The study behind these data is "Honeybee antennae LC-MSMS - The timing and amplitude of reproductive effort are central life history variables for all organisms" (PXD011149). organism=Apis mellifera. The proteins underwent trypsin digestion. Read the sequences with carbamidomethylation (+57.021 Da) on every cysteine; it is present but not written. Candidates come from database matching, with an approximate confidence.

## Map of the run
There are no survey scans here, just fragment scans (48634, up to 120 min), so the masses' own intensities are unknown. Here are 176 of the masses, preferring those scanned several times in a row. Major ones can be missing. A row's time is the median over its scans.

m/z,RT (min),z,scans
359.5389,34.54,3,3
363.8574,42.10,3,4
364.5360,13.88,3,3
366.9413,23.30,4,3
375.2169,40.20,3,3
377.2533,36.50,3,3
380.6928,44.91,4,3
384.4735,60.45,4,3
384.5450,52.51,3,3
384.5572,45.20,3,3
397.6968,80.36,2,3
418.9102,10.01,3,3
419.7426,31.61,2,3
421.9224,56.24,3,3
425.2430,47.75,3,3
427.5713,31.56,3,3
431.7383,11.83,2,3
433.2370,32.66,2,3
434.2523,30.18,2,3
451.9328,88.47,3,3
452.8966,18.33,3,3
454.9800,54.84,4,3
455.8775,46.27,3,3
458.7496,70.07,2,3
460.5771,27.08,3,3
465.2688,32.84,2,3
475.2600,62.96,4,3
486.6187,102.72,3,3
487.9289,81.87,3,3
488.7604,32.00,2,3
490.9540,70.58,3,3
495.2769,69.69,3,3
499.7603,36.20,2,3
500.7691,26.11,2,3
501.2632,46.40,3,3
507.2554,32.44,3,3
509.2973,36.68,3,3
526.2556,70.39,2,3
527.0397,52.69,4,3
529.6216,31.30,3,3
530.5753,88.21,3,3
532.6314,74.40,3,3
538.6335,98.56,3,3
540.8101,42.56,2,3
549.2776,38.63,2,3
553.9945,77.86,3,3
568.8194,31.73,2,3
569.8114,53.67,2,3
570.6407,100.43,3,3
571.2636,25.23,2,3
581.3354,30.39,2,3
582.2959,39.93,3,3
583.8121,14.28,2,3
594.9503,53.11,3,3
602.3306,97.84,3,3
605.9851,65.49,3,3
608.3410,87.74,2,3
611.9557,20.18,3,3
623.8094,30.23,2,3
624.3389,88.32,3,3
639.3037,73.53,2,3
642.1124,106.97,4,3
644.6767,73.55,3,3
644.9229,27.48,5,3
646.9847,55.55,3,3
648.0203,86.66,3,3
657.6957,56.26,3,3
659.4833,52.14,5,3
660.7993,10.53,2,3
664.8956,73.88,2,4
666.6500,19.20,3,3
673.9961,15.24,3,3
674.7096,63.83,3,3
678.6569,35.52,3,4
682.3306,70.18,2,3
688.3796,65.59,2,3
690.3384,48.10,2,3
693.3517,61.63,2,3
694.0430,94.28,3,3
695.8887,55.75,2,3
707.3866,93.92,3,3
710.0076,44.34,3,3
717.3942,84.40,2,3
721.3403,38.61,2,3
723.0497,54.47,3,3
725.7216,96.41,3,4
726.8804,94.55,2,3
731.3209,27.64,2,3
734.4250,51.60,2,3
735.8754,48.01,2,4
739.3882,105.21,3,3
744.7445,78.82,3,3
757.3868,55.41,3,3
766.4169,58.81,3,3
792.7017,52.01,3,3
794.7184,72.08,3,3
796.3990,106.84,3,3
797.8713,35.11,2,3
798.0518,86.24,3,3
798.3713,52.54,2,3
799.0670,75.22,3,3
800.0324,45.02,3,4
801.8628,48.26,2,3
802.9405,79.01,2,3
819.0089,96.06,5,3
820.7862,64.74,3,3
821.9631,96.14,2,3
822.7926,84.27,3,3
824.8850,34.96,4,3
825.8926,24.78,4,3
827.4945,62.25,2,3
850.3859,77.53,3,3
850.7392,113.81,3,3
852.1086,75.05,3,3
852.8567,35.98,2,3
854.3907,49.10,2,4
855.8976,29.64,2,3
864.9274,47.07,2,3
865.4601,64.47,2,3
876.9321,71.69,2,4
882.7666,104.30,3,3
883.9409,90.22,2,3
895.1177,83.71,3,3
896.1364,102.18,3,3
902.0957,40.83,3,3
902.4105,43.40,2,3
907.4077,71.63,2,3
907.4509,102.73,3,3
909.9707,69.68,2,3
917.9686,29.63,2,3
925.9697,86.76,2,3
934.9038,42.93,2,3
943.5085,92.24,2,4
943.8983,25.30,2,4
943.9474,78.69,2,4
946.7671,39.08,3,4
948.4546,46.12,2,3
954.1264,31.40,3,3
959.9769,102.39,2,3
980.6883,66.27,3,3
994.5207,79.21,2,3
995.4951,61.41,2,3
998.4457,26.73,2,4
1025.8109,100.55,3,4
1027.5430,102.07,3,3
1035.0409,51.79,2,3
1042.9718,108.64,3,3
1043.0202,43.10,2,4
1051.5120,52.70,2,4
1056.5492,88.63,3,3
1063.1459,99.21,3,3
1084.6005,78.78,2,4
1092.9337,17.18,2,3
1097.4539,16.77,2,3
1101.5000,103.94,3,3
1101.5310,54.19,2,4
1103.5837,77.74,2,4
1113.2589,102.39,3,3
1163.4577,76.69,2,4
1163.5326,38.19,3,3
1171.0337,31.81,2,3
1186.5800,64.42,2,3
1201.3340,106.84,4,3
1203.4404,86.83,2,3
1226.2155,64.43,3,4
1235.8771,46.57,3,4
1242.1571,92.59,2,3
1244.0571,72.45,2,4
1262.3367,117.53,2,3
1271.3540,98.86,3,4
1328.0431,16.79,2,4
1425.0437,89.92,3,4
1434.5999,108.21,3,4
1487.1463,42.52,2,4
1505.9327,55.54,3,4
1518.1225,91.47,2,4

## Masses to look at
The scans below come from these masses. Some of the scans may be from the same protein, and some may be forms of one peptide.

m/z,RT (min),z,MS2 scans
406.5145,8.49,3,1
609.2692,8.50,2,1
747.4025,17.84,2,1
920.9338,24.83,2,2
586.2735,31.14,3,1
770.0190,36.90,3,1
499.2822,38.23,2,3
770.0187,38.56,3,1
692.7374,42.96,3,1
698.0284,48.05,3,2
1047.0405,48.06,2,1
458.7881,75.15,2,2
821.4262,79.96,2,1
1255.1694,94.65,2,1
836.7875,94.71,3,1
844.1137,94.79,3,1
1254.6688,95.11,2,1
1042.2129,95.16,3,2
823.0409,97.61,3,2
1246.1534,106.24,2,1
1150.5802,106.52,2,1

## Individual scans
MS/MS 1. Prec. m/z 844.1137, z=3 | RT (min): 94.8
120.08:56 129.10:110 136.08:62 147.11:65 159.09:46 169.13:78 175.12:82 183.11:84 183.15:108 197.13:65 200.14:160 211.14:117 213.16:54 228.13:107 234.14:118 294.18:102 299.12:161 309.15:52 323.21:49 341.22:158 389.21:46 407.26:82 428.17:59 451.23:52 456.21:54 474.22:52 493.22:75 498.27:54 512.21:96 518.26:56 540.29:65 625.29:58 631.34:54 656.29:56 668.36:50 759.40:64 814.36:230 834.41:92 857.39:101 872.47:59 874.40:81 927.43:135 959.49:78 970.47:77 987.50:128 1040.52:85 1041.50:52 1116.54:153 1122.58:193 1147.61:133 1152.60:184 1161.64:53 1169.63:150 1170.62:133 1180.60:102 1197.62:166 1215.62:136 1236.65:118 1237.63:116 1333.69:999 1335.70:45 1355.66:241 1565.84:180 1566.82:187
Ion assignments: y1 147.11, y2 234.14, y5 493.22, y6 656.29, y8 814.36, y9 927.43, y10 1040.52, y12 1236.65, y13 1333.69, b2 228.13, b3 341.22, b8 874.40, b9 987.50, b11 1197.62, y1-H2O 129.10, y11-NH3 1122.58, b3-H2O 323.21, b8-NH3 857.39, b9-NH3 970.47, b11-NH3 1180.60, a2 200.14, a9 959.49, a11 1169.63, internal PV-CO 169.13, internal LP-CO 183.15, internal PV 197.13, internal LP 211.14, internal VL 213.16, internal PPV 294.18, internal LPPV 407.26, immonium Y 136.08
Best candidate: QVLPDGNQIPLPPVLLGTYGSDSK with a sodium ion in place of a proton (+21.982 Da); the site is not settled, probability 0.90
Source protein: Cytosolic non-specific dipeptidase (412393, A0A7M7R5Q5)

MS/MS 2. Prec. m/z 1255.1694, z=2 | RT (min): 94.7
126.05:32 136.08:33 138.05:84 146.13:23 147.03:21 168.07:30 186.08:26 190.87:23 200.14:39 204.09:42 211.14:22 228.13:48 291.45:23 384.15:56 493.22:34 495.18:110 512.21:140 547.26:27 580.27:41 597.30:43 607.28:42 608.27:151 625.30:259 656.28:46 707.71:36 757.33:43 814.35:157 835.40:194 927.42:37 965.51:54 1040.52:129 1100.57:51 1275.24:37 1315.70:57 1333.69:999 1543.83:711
Ion assignments: y5 493.22, y6 656.28, y7 757.33, y8 814.35, y9 927.42, y10 1040.52, y13 1333.69, y15 1543.83, b2 228.13, b9 965.51, y13-H2O 1315.70, b8-NH3 835.40, a2 200.14, internal LP 211.14, internal PDGN 384.15, immonium Y 136.08
Best candidate: QVLPDGNQIPLPPVLLGTYGSDSK at M+1, probability 0.90
Source protein: Cytosolic non-specific dipeptidase (412393, A0A7M7R5Q5)

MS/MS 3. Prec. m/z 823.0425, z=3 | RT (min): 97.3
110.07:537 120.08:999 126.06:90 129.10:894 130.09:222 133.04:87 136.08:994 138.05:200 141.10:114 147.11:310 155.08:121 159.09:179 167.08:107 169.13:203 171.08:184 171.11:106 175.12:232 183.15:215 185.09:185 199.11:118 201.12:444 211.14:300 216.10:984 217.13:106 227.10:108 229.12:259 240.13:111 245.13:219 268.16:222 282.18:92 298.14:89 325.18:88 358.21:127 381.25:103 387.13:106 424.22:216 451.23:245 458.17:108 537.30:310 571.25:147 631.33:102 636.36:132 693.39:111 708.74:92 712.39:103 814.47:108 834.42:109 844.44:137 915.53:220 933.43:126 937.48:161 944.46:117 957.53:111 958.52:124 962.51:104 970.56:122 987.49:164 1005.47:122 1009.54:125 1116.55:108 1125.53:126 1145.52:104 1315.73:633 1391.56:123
Ion assignments: nothing assigned
Best candidate: no confident match

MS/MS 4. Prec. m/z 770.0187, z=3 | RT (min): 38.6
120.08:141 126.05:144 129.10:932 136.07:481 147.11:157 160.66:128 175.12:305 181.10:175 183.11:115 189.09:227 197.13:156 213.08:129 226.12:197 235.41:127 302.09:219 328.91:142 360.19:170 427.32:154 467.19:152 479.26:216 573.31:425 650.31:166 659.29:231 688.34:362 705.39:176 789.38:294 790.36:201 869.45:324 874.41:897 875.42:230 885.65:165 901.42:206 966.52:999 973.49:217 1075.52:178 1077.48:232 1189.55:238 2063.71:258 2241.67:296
Ion assignments: y1 175.12, y5 573.31, y6 688.34, y7 874.41, y8 973.49, y10 1189.55, b12-H2O++ 659.29, a2 189.09
Best candidate: SESNKDESNKDTVWDLGNNR, probability 0.90
Source protein: Activated RNA polymerase II transcriptional coactivator p15 (552213, A0A7M7R8P8)

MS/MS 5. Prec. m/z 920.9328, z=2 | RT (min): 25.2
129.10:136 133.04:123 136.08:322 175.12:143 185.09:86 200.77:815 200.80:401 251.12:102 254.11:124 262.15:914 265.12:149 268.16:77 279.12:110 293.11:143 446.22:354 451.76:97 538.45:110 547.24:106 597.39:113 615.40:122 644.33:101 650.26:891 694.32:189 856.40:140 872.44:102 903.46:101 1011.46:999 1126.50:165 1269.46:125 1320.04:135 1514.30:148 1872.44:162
Ion assignments: nothing assigned
Best candidate: none found

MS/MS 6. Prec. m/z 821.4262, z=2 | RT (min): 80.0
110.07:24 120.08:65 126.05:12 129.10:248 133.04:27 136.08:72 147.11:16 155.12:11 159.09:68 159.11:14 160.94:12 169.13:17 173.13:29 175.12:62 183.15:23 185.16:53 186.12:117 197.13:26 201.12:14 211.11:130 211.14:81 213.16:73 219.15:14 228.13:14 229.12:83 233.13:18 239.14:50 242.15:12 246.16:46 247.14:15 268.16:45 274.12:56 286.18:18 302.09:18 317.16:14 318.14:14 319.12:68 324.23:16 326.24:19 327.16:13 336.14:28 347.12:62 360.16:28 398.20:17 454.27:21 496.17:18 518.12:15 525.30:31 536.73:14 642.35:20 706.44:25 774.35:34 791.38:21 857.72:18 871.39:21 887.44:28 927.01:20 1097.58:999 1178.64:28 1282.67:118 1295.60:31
Ion assignments: y1 175.12, y5 774.35, y6 887.44, y8 1097.58, y10 1282.67, b2 229.12, b3 360.16, b2-H2O 211.11, a2 201.12, internal PI-CO 183.15, internal GK 186.12, internal PI 211.14, internal MGK 317.16, internal PIL 324.23, immonium Y 136.08, immonium W 159.09
Best candidate: [+42.0106]-SVMGKPILYSYWR, probability 0.99
Source protein: Probable maleylacetoacetate isomerase 2 (411088, A0A7M7IFE2)

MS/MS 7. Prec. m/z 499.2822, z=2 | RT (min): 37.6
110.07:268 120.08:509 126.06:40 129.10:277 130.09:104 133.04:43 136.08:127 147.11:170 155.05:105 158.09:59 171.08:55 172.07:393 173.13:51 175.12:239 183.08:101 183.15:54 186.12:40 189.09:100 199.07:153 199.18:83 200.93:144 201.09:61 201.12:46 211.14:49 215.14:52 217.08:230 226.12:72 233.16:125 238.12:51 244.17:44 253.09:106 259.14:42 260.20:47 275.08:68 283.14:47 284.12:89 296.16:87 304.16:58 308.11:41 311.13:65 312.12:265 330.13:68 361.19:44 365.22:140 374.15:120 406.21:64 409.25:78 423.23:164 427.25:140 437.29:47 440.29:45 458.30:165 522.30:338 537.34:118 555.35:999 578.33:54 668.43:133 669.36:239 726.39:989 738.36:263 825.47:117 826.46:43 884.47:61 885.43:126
Ion assignments: y1 147.11, y2 260.20, y4 458.30, y5 555.35, y6 668.43, b2 201.09, b3 330.13, b7 738.36, y1-H2O 129.10, y1-NH3 130.09, y4-H2O 440.29, y5-H2O 537.34, b2-H2O 183.08, b3-H2O 312.12, internal PPT 296.16, internal LPPT 409.25
Best candidate: [+42.0106]-ASELPPTLK, probability 0.99
Source protein: Cytosolic non-specific dipeptidase (412393, A0A7M7R5Q5)

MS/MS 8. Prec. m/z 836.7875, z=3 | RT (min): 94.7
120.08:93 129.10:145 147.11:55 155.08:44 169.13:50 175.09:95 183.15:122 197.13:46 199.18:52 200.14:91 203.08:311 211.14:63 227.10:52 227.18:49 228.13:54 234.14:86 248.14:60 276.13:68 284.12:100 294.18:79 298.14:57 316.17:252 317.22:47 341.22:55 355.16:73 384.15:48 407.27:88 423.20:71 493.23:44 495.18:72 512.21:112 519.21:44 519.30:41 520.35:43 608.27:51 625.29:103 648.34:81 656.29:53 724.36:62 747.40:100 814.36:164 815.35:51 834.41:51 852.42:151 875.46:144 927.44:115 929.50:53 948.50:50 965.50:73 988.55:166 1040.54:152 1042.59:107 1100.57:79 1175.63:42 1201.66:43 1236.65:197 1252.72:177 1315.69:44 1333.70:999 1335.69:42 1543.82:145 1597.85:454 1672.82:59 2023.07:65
Relative to scan 1, this peptide measures about 21.98 Da lighter. The peaks in common include that scan's y2, y5, y6, y8, y9, y10, y12 and y13. Moved by the same mass: that scan's b8 to 852.42.
Ion assignments: y1 147.11, y2 234.14, y3++ 175.09, y5 493.23, y6 656.29, y8 814.36, y9 927.44, y10 1040.54, y12 1236.65, y13 1333.70, y15 1543.82, b2 228.13, b3 341.22, b7 724.36, b8 852.42, b9 965.50, y1-H2O 129.10, y13-H2O 1315.69, b8-H2O 834.41, a2 200.14, internal PV-CO 169.13, internal LP-CO 183.15, internal PV 197.13, internal LL-CO 199.18, internal LP 211.14, internal LL 227.18, internal PPV 294.18, internal PDGN 384.15, internal LPPV 407.27, internal PDGNQ 512.21, internal PPVLL 520.35, internal PDGNQI 625.29
Best candidate: QVLPDGNQIPLPPVLLGTYGSDSK, probability 0.99
Source protein: Cytosolic non-specific dipeptidase (412393, A0A7M7R5Q5)

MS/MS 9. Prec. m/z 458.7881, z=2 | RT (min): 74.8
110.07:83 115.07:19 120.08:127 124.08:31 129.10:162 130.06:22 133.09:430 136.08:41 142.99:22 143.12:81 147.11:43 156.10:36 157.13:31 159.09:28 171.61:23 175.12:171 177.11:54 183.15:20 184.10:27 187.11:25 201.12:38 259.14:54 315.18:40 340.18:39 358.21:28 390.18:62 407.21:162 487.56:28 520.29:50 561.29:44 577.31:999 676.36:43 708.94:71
Ion assignments: nothing assigned
Best candidate: no peptide assigned

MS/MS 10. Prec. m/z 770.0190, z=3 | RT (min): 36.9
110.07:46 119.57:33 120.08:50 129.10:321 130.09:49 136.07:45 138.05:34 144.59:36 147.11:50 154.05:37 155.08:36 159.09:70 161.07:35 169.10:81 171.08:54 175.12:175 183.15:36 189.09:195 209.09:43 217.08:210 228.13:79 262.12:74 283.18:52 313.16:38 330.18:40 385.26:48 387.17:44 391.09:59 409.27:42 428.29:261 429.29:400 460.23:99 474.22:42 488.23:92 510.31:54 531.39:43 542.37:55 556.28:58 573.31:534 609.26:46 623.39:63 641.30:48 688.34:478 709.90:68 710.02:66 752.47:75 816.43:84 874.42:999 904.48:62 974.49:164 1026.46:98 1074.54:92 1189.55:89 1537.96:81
The same precursor as scan 4, but 2 min earlier. Shared peaks include that scan's y1, y5, y6, y7 and y10.
Ion assignments: y1 175.12, y4 460.23, y5 573.31, y6 688.34, y7 874.42, y9 1074.54, y10 1189.55, b2 217.08, y5-NH3 556.28, a2 189.09, internal SNK 330.18, immonium W 159.09
Best candidate: SESNKDESNKDTVWDLGNNR, probability 0.90
Source protein: Activated RNA polymerase II transcriptional coactivator p15 (552213, A0A7M7R8P8)

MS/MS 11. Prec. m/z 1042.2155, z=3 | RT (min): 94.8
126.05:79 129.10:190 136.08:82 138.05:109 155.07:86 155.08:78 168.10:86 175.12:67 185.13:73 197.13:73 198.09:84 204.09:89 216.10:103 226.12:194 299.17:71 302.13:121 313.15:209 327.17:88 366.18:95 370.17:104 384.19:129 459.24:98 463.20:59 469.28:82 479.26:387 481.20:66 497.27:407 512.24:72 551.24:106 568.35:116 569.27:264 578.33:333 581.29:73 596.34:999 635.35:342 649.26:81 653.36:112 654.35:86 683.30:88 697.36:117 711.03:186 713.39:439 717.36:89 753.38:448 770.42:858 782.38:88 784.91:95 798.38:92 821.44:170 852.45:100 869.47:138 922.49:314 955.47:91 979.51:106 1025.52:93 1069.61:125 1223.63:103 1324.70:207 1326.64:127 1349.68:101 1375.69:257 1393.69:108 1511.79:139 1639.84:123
Ion assignments: nothing assigned
Best candidate: unknown

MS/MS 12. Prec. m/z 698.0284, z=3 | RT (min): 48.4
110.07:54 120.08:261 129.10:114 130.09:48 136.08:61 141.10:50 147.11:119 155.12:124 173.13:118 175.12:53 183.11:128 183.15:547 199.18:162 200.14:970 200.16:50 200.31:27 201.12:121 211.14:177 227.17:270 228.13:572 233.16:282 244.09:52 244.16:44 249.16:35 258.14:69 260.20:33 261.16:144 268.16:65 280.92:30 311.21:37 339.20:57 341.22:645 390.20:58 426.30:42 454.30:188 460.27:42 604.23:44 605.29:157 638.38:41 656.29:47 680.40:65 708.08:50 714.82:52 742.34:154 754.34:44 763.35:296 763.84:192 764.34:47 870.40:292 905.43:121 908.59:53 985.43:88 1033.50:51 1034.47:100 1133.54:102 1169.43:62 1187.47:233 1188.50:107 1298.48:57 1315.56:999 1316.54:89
Ion assignments: y1 147.11, y3 390.20, y5 605.29, y6 742.34, y8 870.40, y9 985.43, y13 1315.56, y14++ 714.82, y15++ 763.35, b2 228.13, b3 341.22, b4 454.30, y1-H2O 129.10, y1-NH3 130.09, y2-H2O 258.14, y15-H2O++ 754.34, a2 200.14, internal LP-CO 183.15, internal II-CO 199.18, internal LP 211.14, internal II 227.17, internal NE 244.09, internal PIG 268.16, internal PIGA 339.20, immonium H 110.07
Best candidate: NIILLPIGASDDGAHSQNEK, probability 0.99
Source protein: Cytosolic non-specific dipeptidase (412393, A0A7M7R5Q5)

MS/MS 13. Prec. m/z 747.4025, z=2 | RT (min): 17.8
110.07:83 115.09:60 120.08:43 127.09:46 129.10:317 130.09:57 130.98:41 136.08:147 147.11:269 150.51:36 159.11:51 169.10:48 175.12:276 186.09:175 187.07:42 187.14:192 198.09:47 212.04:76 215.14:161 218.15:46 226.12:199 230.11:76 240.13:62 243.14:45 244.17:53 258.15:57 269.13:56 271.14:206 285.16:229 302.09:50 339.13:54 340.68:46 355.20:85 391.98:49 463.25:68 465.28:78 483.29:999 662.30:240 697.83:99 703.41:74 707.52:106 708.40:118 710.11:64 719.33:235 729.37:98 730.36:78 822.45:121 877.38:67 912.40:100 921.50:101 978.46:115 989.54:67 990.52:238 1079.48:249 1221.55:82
Ion assignments: y1 147.11, y2 218.15, y5 483.29, y7 708.40, y8 822.45, b2 215.14, y1-H2O 129.10, y1-NH3 130.09, a2 187.14, internal PAA 240.13
Best candidate: TLTQEVNPQPPAAK, probability 0.99
Source protein: non-specific serine/threonine protein kinase (LOC413504, A0A7M7MP79)

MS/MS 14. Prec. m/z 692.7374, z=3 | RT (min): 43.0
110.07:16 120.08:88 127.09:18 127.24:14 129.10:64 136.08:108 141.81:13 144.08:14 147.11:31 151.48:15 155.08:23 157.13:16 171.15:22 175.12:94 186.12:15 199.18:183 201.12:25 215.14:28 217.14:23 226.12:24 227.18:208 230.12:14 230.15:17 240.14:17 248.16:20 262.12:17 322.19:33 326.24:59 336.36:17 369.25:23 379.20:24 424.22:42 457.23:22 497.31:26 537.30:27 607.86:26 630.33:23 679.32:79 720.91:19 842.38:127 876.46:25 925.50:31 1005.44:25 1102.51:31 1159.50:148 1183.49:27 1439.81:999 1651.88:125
Ion assignments: y1 175.12, y11++ 607.86, y13 1439.81, y15 1651.88, b2 227.18, b3 326.24, a2 199.18, internal PQ 226.12
Best candidate: LIVVPDPQPPSRPLPPTPR, probability 0.90
Source protein: non-specific serine/threonine protein kinase (LOC413504, A0A7M7MP79)

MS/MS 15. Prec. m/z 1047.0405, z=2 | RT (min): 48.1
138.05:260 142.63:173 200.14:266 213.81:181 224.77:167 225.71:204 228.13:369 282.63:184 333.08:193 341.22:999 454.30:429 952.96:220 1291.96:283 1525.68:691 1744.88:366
Ion assignments: y15 1525.68, b2 228.13, b3 341.22, b4 454.30, a2 200.14
Best candidate: NIILLPIGASDDGAHSQNEK at M+1, probability 0.60
Source protein: Cytosolic non-specific dipeptidase (412393, A0A7M7R5Q5), if the peptide is right

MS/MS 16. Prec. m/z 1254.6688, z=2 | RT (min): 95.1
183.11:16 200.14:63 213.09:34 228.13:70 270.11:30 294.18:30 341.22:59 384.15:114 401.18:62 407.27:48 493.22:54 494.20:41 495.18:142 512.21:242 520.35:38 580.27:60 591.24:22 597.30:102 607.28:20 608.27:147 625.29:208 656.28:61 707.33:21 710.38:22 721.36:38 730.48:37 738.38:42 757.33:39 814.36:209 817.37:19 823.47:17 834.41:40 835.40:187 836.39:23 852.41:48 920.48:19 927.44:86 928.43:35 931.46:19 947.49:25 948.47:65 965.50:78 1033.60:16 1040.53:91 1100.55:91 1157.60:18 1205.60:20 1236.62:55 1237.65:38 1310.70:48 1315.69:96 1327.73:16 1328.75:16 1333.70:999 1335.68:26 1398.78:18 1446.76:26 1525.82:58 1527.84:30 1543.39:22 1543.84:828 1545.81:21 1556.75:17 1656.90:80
Same neutral mass as scan 8, in a different charge state and at about the same time. Recurring here: scan 8's b9, y5, y6, y8, y9, y10, y13 and y15.
Ion assignments: y5 493.22, y6 656.28, y7 757.33, y8 814.36, y9 927.44, y10 1040.53, y13 1333.70, y14 1446.76, y15 1543.84, y16 1656.90, b2 228.13, b3 341.22, b8 852.41, b9 965.50, y13-H2O 1315.69, y15-H2O 1525.82, b7-NH3 707.33, b8-H2O 834.41, b8-NH3 835.40, b9-H2O 947.49, b9-NH3 948.47, a2 200.14, internal PD 213.09, internal PDG 270.11, internal PPV 294.18, internal PDGN 384.15, internal LPPV 407.27, internal PDGNQ 512.21, internal PPVLL 520.35, internal PDGNQI 625.29
Best candidate: QVLPDGNQIPLPPVLLGTYGSDSK, probability 0.99
Source protein: Cytosolic non-specific dipeptidase (412393, A0A7M7R5Q5)

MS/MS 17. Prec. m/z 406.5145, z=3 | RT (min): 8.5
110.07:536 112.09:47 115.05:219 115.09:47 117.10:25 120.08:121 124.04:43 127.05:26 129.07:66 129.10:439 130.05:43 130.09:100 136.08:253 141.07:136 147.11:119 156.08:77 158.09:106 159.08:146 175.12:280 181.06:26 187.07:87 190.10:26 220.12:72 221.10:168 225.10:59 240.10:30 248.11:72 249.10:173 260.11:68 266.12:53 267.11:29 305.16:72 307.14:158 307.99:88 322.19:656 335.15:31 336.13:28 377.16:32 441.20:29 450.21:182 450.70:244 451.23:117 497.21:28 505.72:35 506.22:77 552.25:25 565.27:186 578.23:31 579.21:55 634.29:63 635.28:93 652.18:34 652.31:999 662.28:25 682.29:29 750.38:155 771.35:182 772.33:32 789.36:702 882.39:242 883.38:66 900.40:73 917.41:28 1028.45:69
Ion assignments: y1 175.12, y2 322.19, y3 451.23, y4 565.27, y5 652.31, y6 789.36, y9++ 552.25, b2 115.05, y1-NH3 158.09, y2-NH3 305.16, y5-H2O 634.29, y5-NH3 635.28, y6-H2O 771.35, y7-NH3 900.40, y7-H2O++ 450.21, y7-NH3++ 450.70, y8-H2O 1028.45, internal GE-CO 159.08, internal GE 187.07, internal HS 225.10, internal QH 266.12, immonium H 110.07, immonium R-NH3 112.09, immonium F 120.08
Best candidate: GGGEQHSNEFR, probability 0.99
Source protein: Probable maleylacetoacetate isomerase 2 (411088, A0A7M7IFE2)

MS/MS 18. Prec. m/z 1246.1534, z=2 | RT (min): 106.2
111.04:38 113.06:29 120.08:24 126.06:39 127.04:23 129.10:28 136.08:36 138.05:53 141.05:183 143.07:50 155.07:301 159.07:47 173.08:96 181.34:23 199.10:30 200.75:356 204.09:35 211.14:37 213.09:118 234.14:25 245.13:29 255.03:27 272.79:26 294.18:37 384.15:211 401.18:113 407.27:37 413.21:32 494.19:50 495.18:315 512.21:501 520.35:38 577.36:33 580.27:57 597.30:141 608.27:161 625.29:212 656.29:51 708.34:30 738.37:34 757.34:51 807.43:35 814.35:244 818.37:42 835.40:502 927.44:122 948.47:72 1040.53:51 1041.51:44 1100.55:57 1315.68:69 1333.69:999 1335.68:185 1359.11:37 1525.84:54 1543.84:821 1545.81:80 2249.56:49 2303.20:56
Relative to scan 16, this peptide measures about 17.03 Da lighter. Recurring here: scan 16's y6, y7, y8, y9, y10, y13 and y15. Moved by the same mass: scan 16's b8 to 835.40, b9 to 948.47.
Ion assignments: y2 234.14, y6 656.29, y7 757.34, y8 814.35, y9 927.44, y10 1040.53, y13 1333.69, y15 1543.84, b8 835.40, b9 948.47, y1-H2O 129.10, y13-H2O 1315.68, y15-H2O 1525.84, b8-NH3 818.37, b13-NH3 1335.68, internal LP 211.14, internal PD 213.09, internal PPV 294.18, internal PDGN 384.15, internal LPPV 407.27, internal GNQI 413.21, internal PDGNQ 512.21, internal PPVLL 520.35, internal PDGNQI 625.29, immonium Y 136.08
Best candidate: [-17.0265]-QVLPDGNQIPLPPVLLGTYGSDSK, probability 0.90
Source protein: Cytosolic non-specific dipeptidase (412393, A0A7M7R5Q5)

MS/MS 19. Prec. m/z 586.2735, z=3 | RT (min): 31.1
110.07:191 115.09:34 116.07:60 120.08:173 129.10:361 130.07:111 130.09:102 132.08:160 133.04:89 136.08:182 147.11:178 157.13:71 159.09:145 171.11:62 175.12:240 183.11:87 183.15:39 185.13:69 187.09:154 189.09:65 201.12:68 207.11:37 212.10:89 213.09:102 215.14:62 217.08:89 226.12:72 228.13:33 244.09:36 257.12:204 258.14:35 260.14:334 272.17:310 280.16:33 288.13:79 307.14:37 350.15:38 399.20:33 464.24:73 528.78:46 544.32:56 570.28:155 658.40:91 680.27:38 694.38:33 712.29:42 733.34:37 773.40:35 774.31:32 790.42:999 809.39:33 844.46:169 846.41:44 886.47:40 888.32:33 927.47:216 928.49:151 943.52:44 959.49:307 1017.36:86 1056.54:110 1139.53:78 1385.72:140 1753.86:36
Ion assignments: y1 175.12, y7 790.42, y8 927.47, y8++ 464.24, y10++ 570.28, b2 288.13, y7-NH3 773.40, a2 260.14, internal PDH 350.15, immonium H 110.07, immonium Y 136.08, immonium W 159.09
Best candidate: TWSENPDHPNYLAGR, probability 0.90
Source protein: Cytosolic non-specific dipeptidase (412393, A0A7M7R5Q5)

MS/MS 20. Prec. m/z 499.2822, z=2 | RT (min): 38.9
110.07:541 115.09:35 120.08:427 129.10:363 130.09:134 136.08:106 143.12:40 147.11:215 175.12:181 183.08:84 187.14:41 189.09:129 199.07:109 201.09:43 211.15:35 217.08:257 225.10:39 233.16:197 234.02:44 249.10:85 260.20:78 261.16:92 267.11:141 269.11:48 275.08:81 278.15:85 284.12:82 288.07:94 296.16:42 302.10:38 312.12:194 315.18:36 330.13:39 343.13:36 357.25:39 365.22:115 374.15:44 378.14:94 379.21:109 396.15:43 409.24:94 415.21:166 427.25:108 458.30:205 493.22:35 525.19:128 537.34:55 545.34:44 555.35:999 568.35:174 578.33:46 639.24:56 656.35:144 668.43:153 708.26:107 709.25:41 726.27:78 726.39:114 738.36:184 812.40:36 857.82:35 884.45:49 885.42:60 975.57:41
Same precursor as scan 7. Recurring here: scan 7's b2, b3, b7, y1, y2, y4, y5 and y6.
Ion assignments: y1 147.11, y2 260.20, y4 458.30, y5 555.35, y6 668.43, b2 201.09, b3 330.13, b7 738.36, y1-H2O 129.10, y1-NH3 130.09, y5-H2O 537.34, b2-H2O 183.08, b3-H2O 312.12, internal PPT-H2O 278.15, internal PPT 296.16, internal LPPT 409.24
Best candidate: [+42.0106]-ASELPPTLK, probability 0.99
Source protein: Cytosolic non-specific dipeptidase (412393, A0A7M7R5Q5)

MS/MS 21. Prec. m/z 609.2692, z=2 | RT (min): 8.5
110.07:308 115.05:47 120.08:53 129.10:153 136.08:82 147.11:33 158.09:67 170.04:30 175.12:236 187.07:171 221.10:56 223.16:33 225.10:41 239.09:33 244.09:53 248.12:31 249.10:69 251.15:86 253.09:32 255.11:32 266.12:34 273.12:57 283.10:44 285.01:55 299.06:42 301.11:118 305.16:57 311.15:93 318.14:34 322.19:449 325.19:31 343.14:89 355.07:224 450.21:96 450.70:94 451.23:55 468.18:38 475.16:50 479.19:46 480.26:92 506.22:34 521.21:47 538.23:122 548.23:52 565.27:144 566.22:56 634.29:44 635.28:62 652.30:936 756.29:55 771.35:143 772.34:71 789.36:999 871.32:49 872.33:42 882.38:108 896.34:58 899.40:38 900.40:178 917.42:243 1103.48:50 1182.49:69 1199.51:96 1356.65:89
Same neutral mass as scan 17, at another charge and at about the same time. Shared peaks include that scan's b2, y1, y2, y3, y4, y5 and y6.
Ion assignments: y1 175.12, y2 322.19, y3 451.23, y4 565.27, y5 652.30, y6 789.36, y7 917.42, y9 1103.48, b2 115.05, b4 301.11, b9 896.34, y1-NH3 158.09, y2-NH3 305.16, y5-H2O 634.29, y5-NH3 635.28, y5-NH3++ 318.14, y6-H2O 771.35, y6-NH3 772.34, y7-H2O 899.40, y7-NH3 900.40, y7-H2O++ 450.21, y7-NH3++ 450.70, b4-H2O 283.10, a4 273.12, internal GE 187.07, internal HS 225.10, internal NE 244.09, internal QH 266.12, internal HSNE 468.18, immonium H 110.07, immonium F 120.08
Best candidate: GGGEQHSNEFR, probability 0.99
Source protein: Probable maleylacetoacetate isomerase 2 (411088, A0A7M7IFE2)

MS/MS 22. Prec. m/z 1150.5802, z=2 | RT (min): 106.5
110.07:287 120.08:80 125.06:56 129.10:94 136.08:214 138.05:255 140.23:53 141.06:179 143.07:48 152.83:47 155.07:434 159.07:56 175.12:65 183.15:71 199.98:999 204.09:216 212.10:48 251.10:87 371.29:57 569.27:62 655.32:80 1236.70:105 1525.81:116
Ion assignments: nothing assigned
Best candidate: unknown

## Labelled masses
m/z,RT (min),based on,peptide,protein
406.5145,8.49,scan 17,GGGEQHSNEFR,Probable maleylacetoacetate isomerase 2 (A0A7M7IFE2)
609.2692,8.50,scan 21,GGGEQHSNEFR,Probable maleylacetoacetate isomerase 2 (A0A7M7IFE2)
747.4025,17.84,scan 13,TLTQEVNPQPPAAK,non-specific serine/threonine protein kinase (A0A7M7MP79)
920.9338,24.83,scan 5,no label,-
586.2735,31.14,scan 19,TWSENPDHPNYLAGR,Cytosolic non-specific dipeptidase (A0A7M7R5Q5)
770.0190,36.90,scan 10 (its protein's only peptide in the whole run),SESNKDESNKDTVWDLGNNR,Activated RNA polymerase II transcriptional coactivator p15 (A0A7M7R8P8) (rests on one peptide)
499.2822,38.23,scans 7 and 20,[+42.0106]-ASELPPTLK,Cytosolic non-specific dipeptidase (A0A7M7R5Q5)
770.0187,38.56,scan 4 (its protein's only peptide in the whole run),SESNKDESNKDTVWDLGNNR,Activated RNA polymerase II transcriptional coactivator p15 (A0A7M7R8P8) (rests on one peptide)
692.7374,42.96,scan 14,LIVVPDPQPPSRPLPPTPR,non-specific serine/threonine protein kinase (A0A7M7MP79)
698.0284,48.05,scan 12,NIILLPIGASDDGAHSQNEK,Cytosolic non-specific dipeptidase (A0A7M7R5Q5)
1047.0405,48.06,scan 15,NIILLPIGASDDGAHSQNEK at M+1 (uncertain),"Cytosolic non-specific dipeptidase (A0A7M7R5Q5), if the peptide is right"
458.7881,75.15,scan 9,no label,-
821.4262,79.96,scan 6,[+42.0106]-SVMGKPILYSYWR,Probable maleylacetoacetate isomerase 2 (A0A7M7IFE2)
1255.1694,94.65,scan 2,QVLPDGNQIPLPPVLLGTYGSDSK at M+1,Cytosolic non-specific dipeptidase (A0A7M7R5Q5)
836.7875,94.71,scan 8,QVLPDGNQIPLPPVLLGTYGSDSK,Cytosolic non-specific dipeptidase (A0A7M7R5Q5)
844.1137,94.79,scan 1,"QVLPDGNQIPLPPVLLGTYGSDSK and a sodium ion in place of a proton (+21.982 Da), position not fixed by the fragments",Cytosolic non-specific dipeptidase (A0A7M7R5Q5)
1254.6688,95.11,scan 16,QVLPDGNQIPLPPVLLGTYGSDSK,Cytosolic non-specific dipeptidase (A0A7M7R5Q5)
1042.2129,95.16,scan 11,no label,-
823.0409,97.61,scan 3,no label,-
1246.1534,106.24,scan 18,[-17.0265]-QVLPDGNQIPLPPVLLGTYGSDSK,Cytosolic non-specific dipeptidase (A0A7M7R5Q5)
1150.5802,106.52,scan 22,no label,-

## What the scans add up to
- Scans 1, 2, 7, 8, 12, 16, 18, 19 and 20: 4 peptides of Cytosolic non-specific dipeptidase (412393, A0A7M7R5Q5). These scans cover residues 2-10, 72-95, 390-404 and 437-456 of its 481 residues. Scan 15 may belong here too.
- Scans 6, 17 and 21: 2 peptides of Probable maleylacetoacetate isomerase 2 (411088, A0A7M7IFE2). These scans cover residues 2-14 and 42-52 of its 217 residues.
- Scans 13 and 14: 2 peptides of non-specific serine/threonine protein kinase (LOC413504, A0A7M7MP79). These scans cover residues 366-379 and 405-423 of its 1356 residues.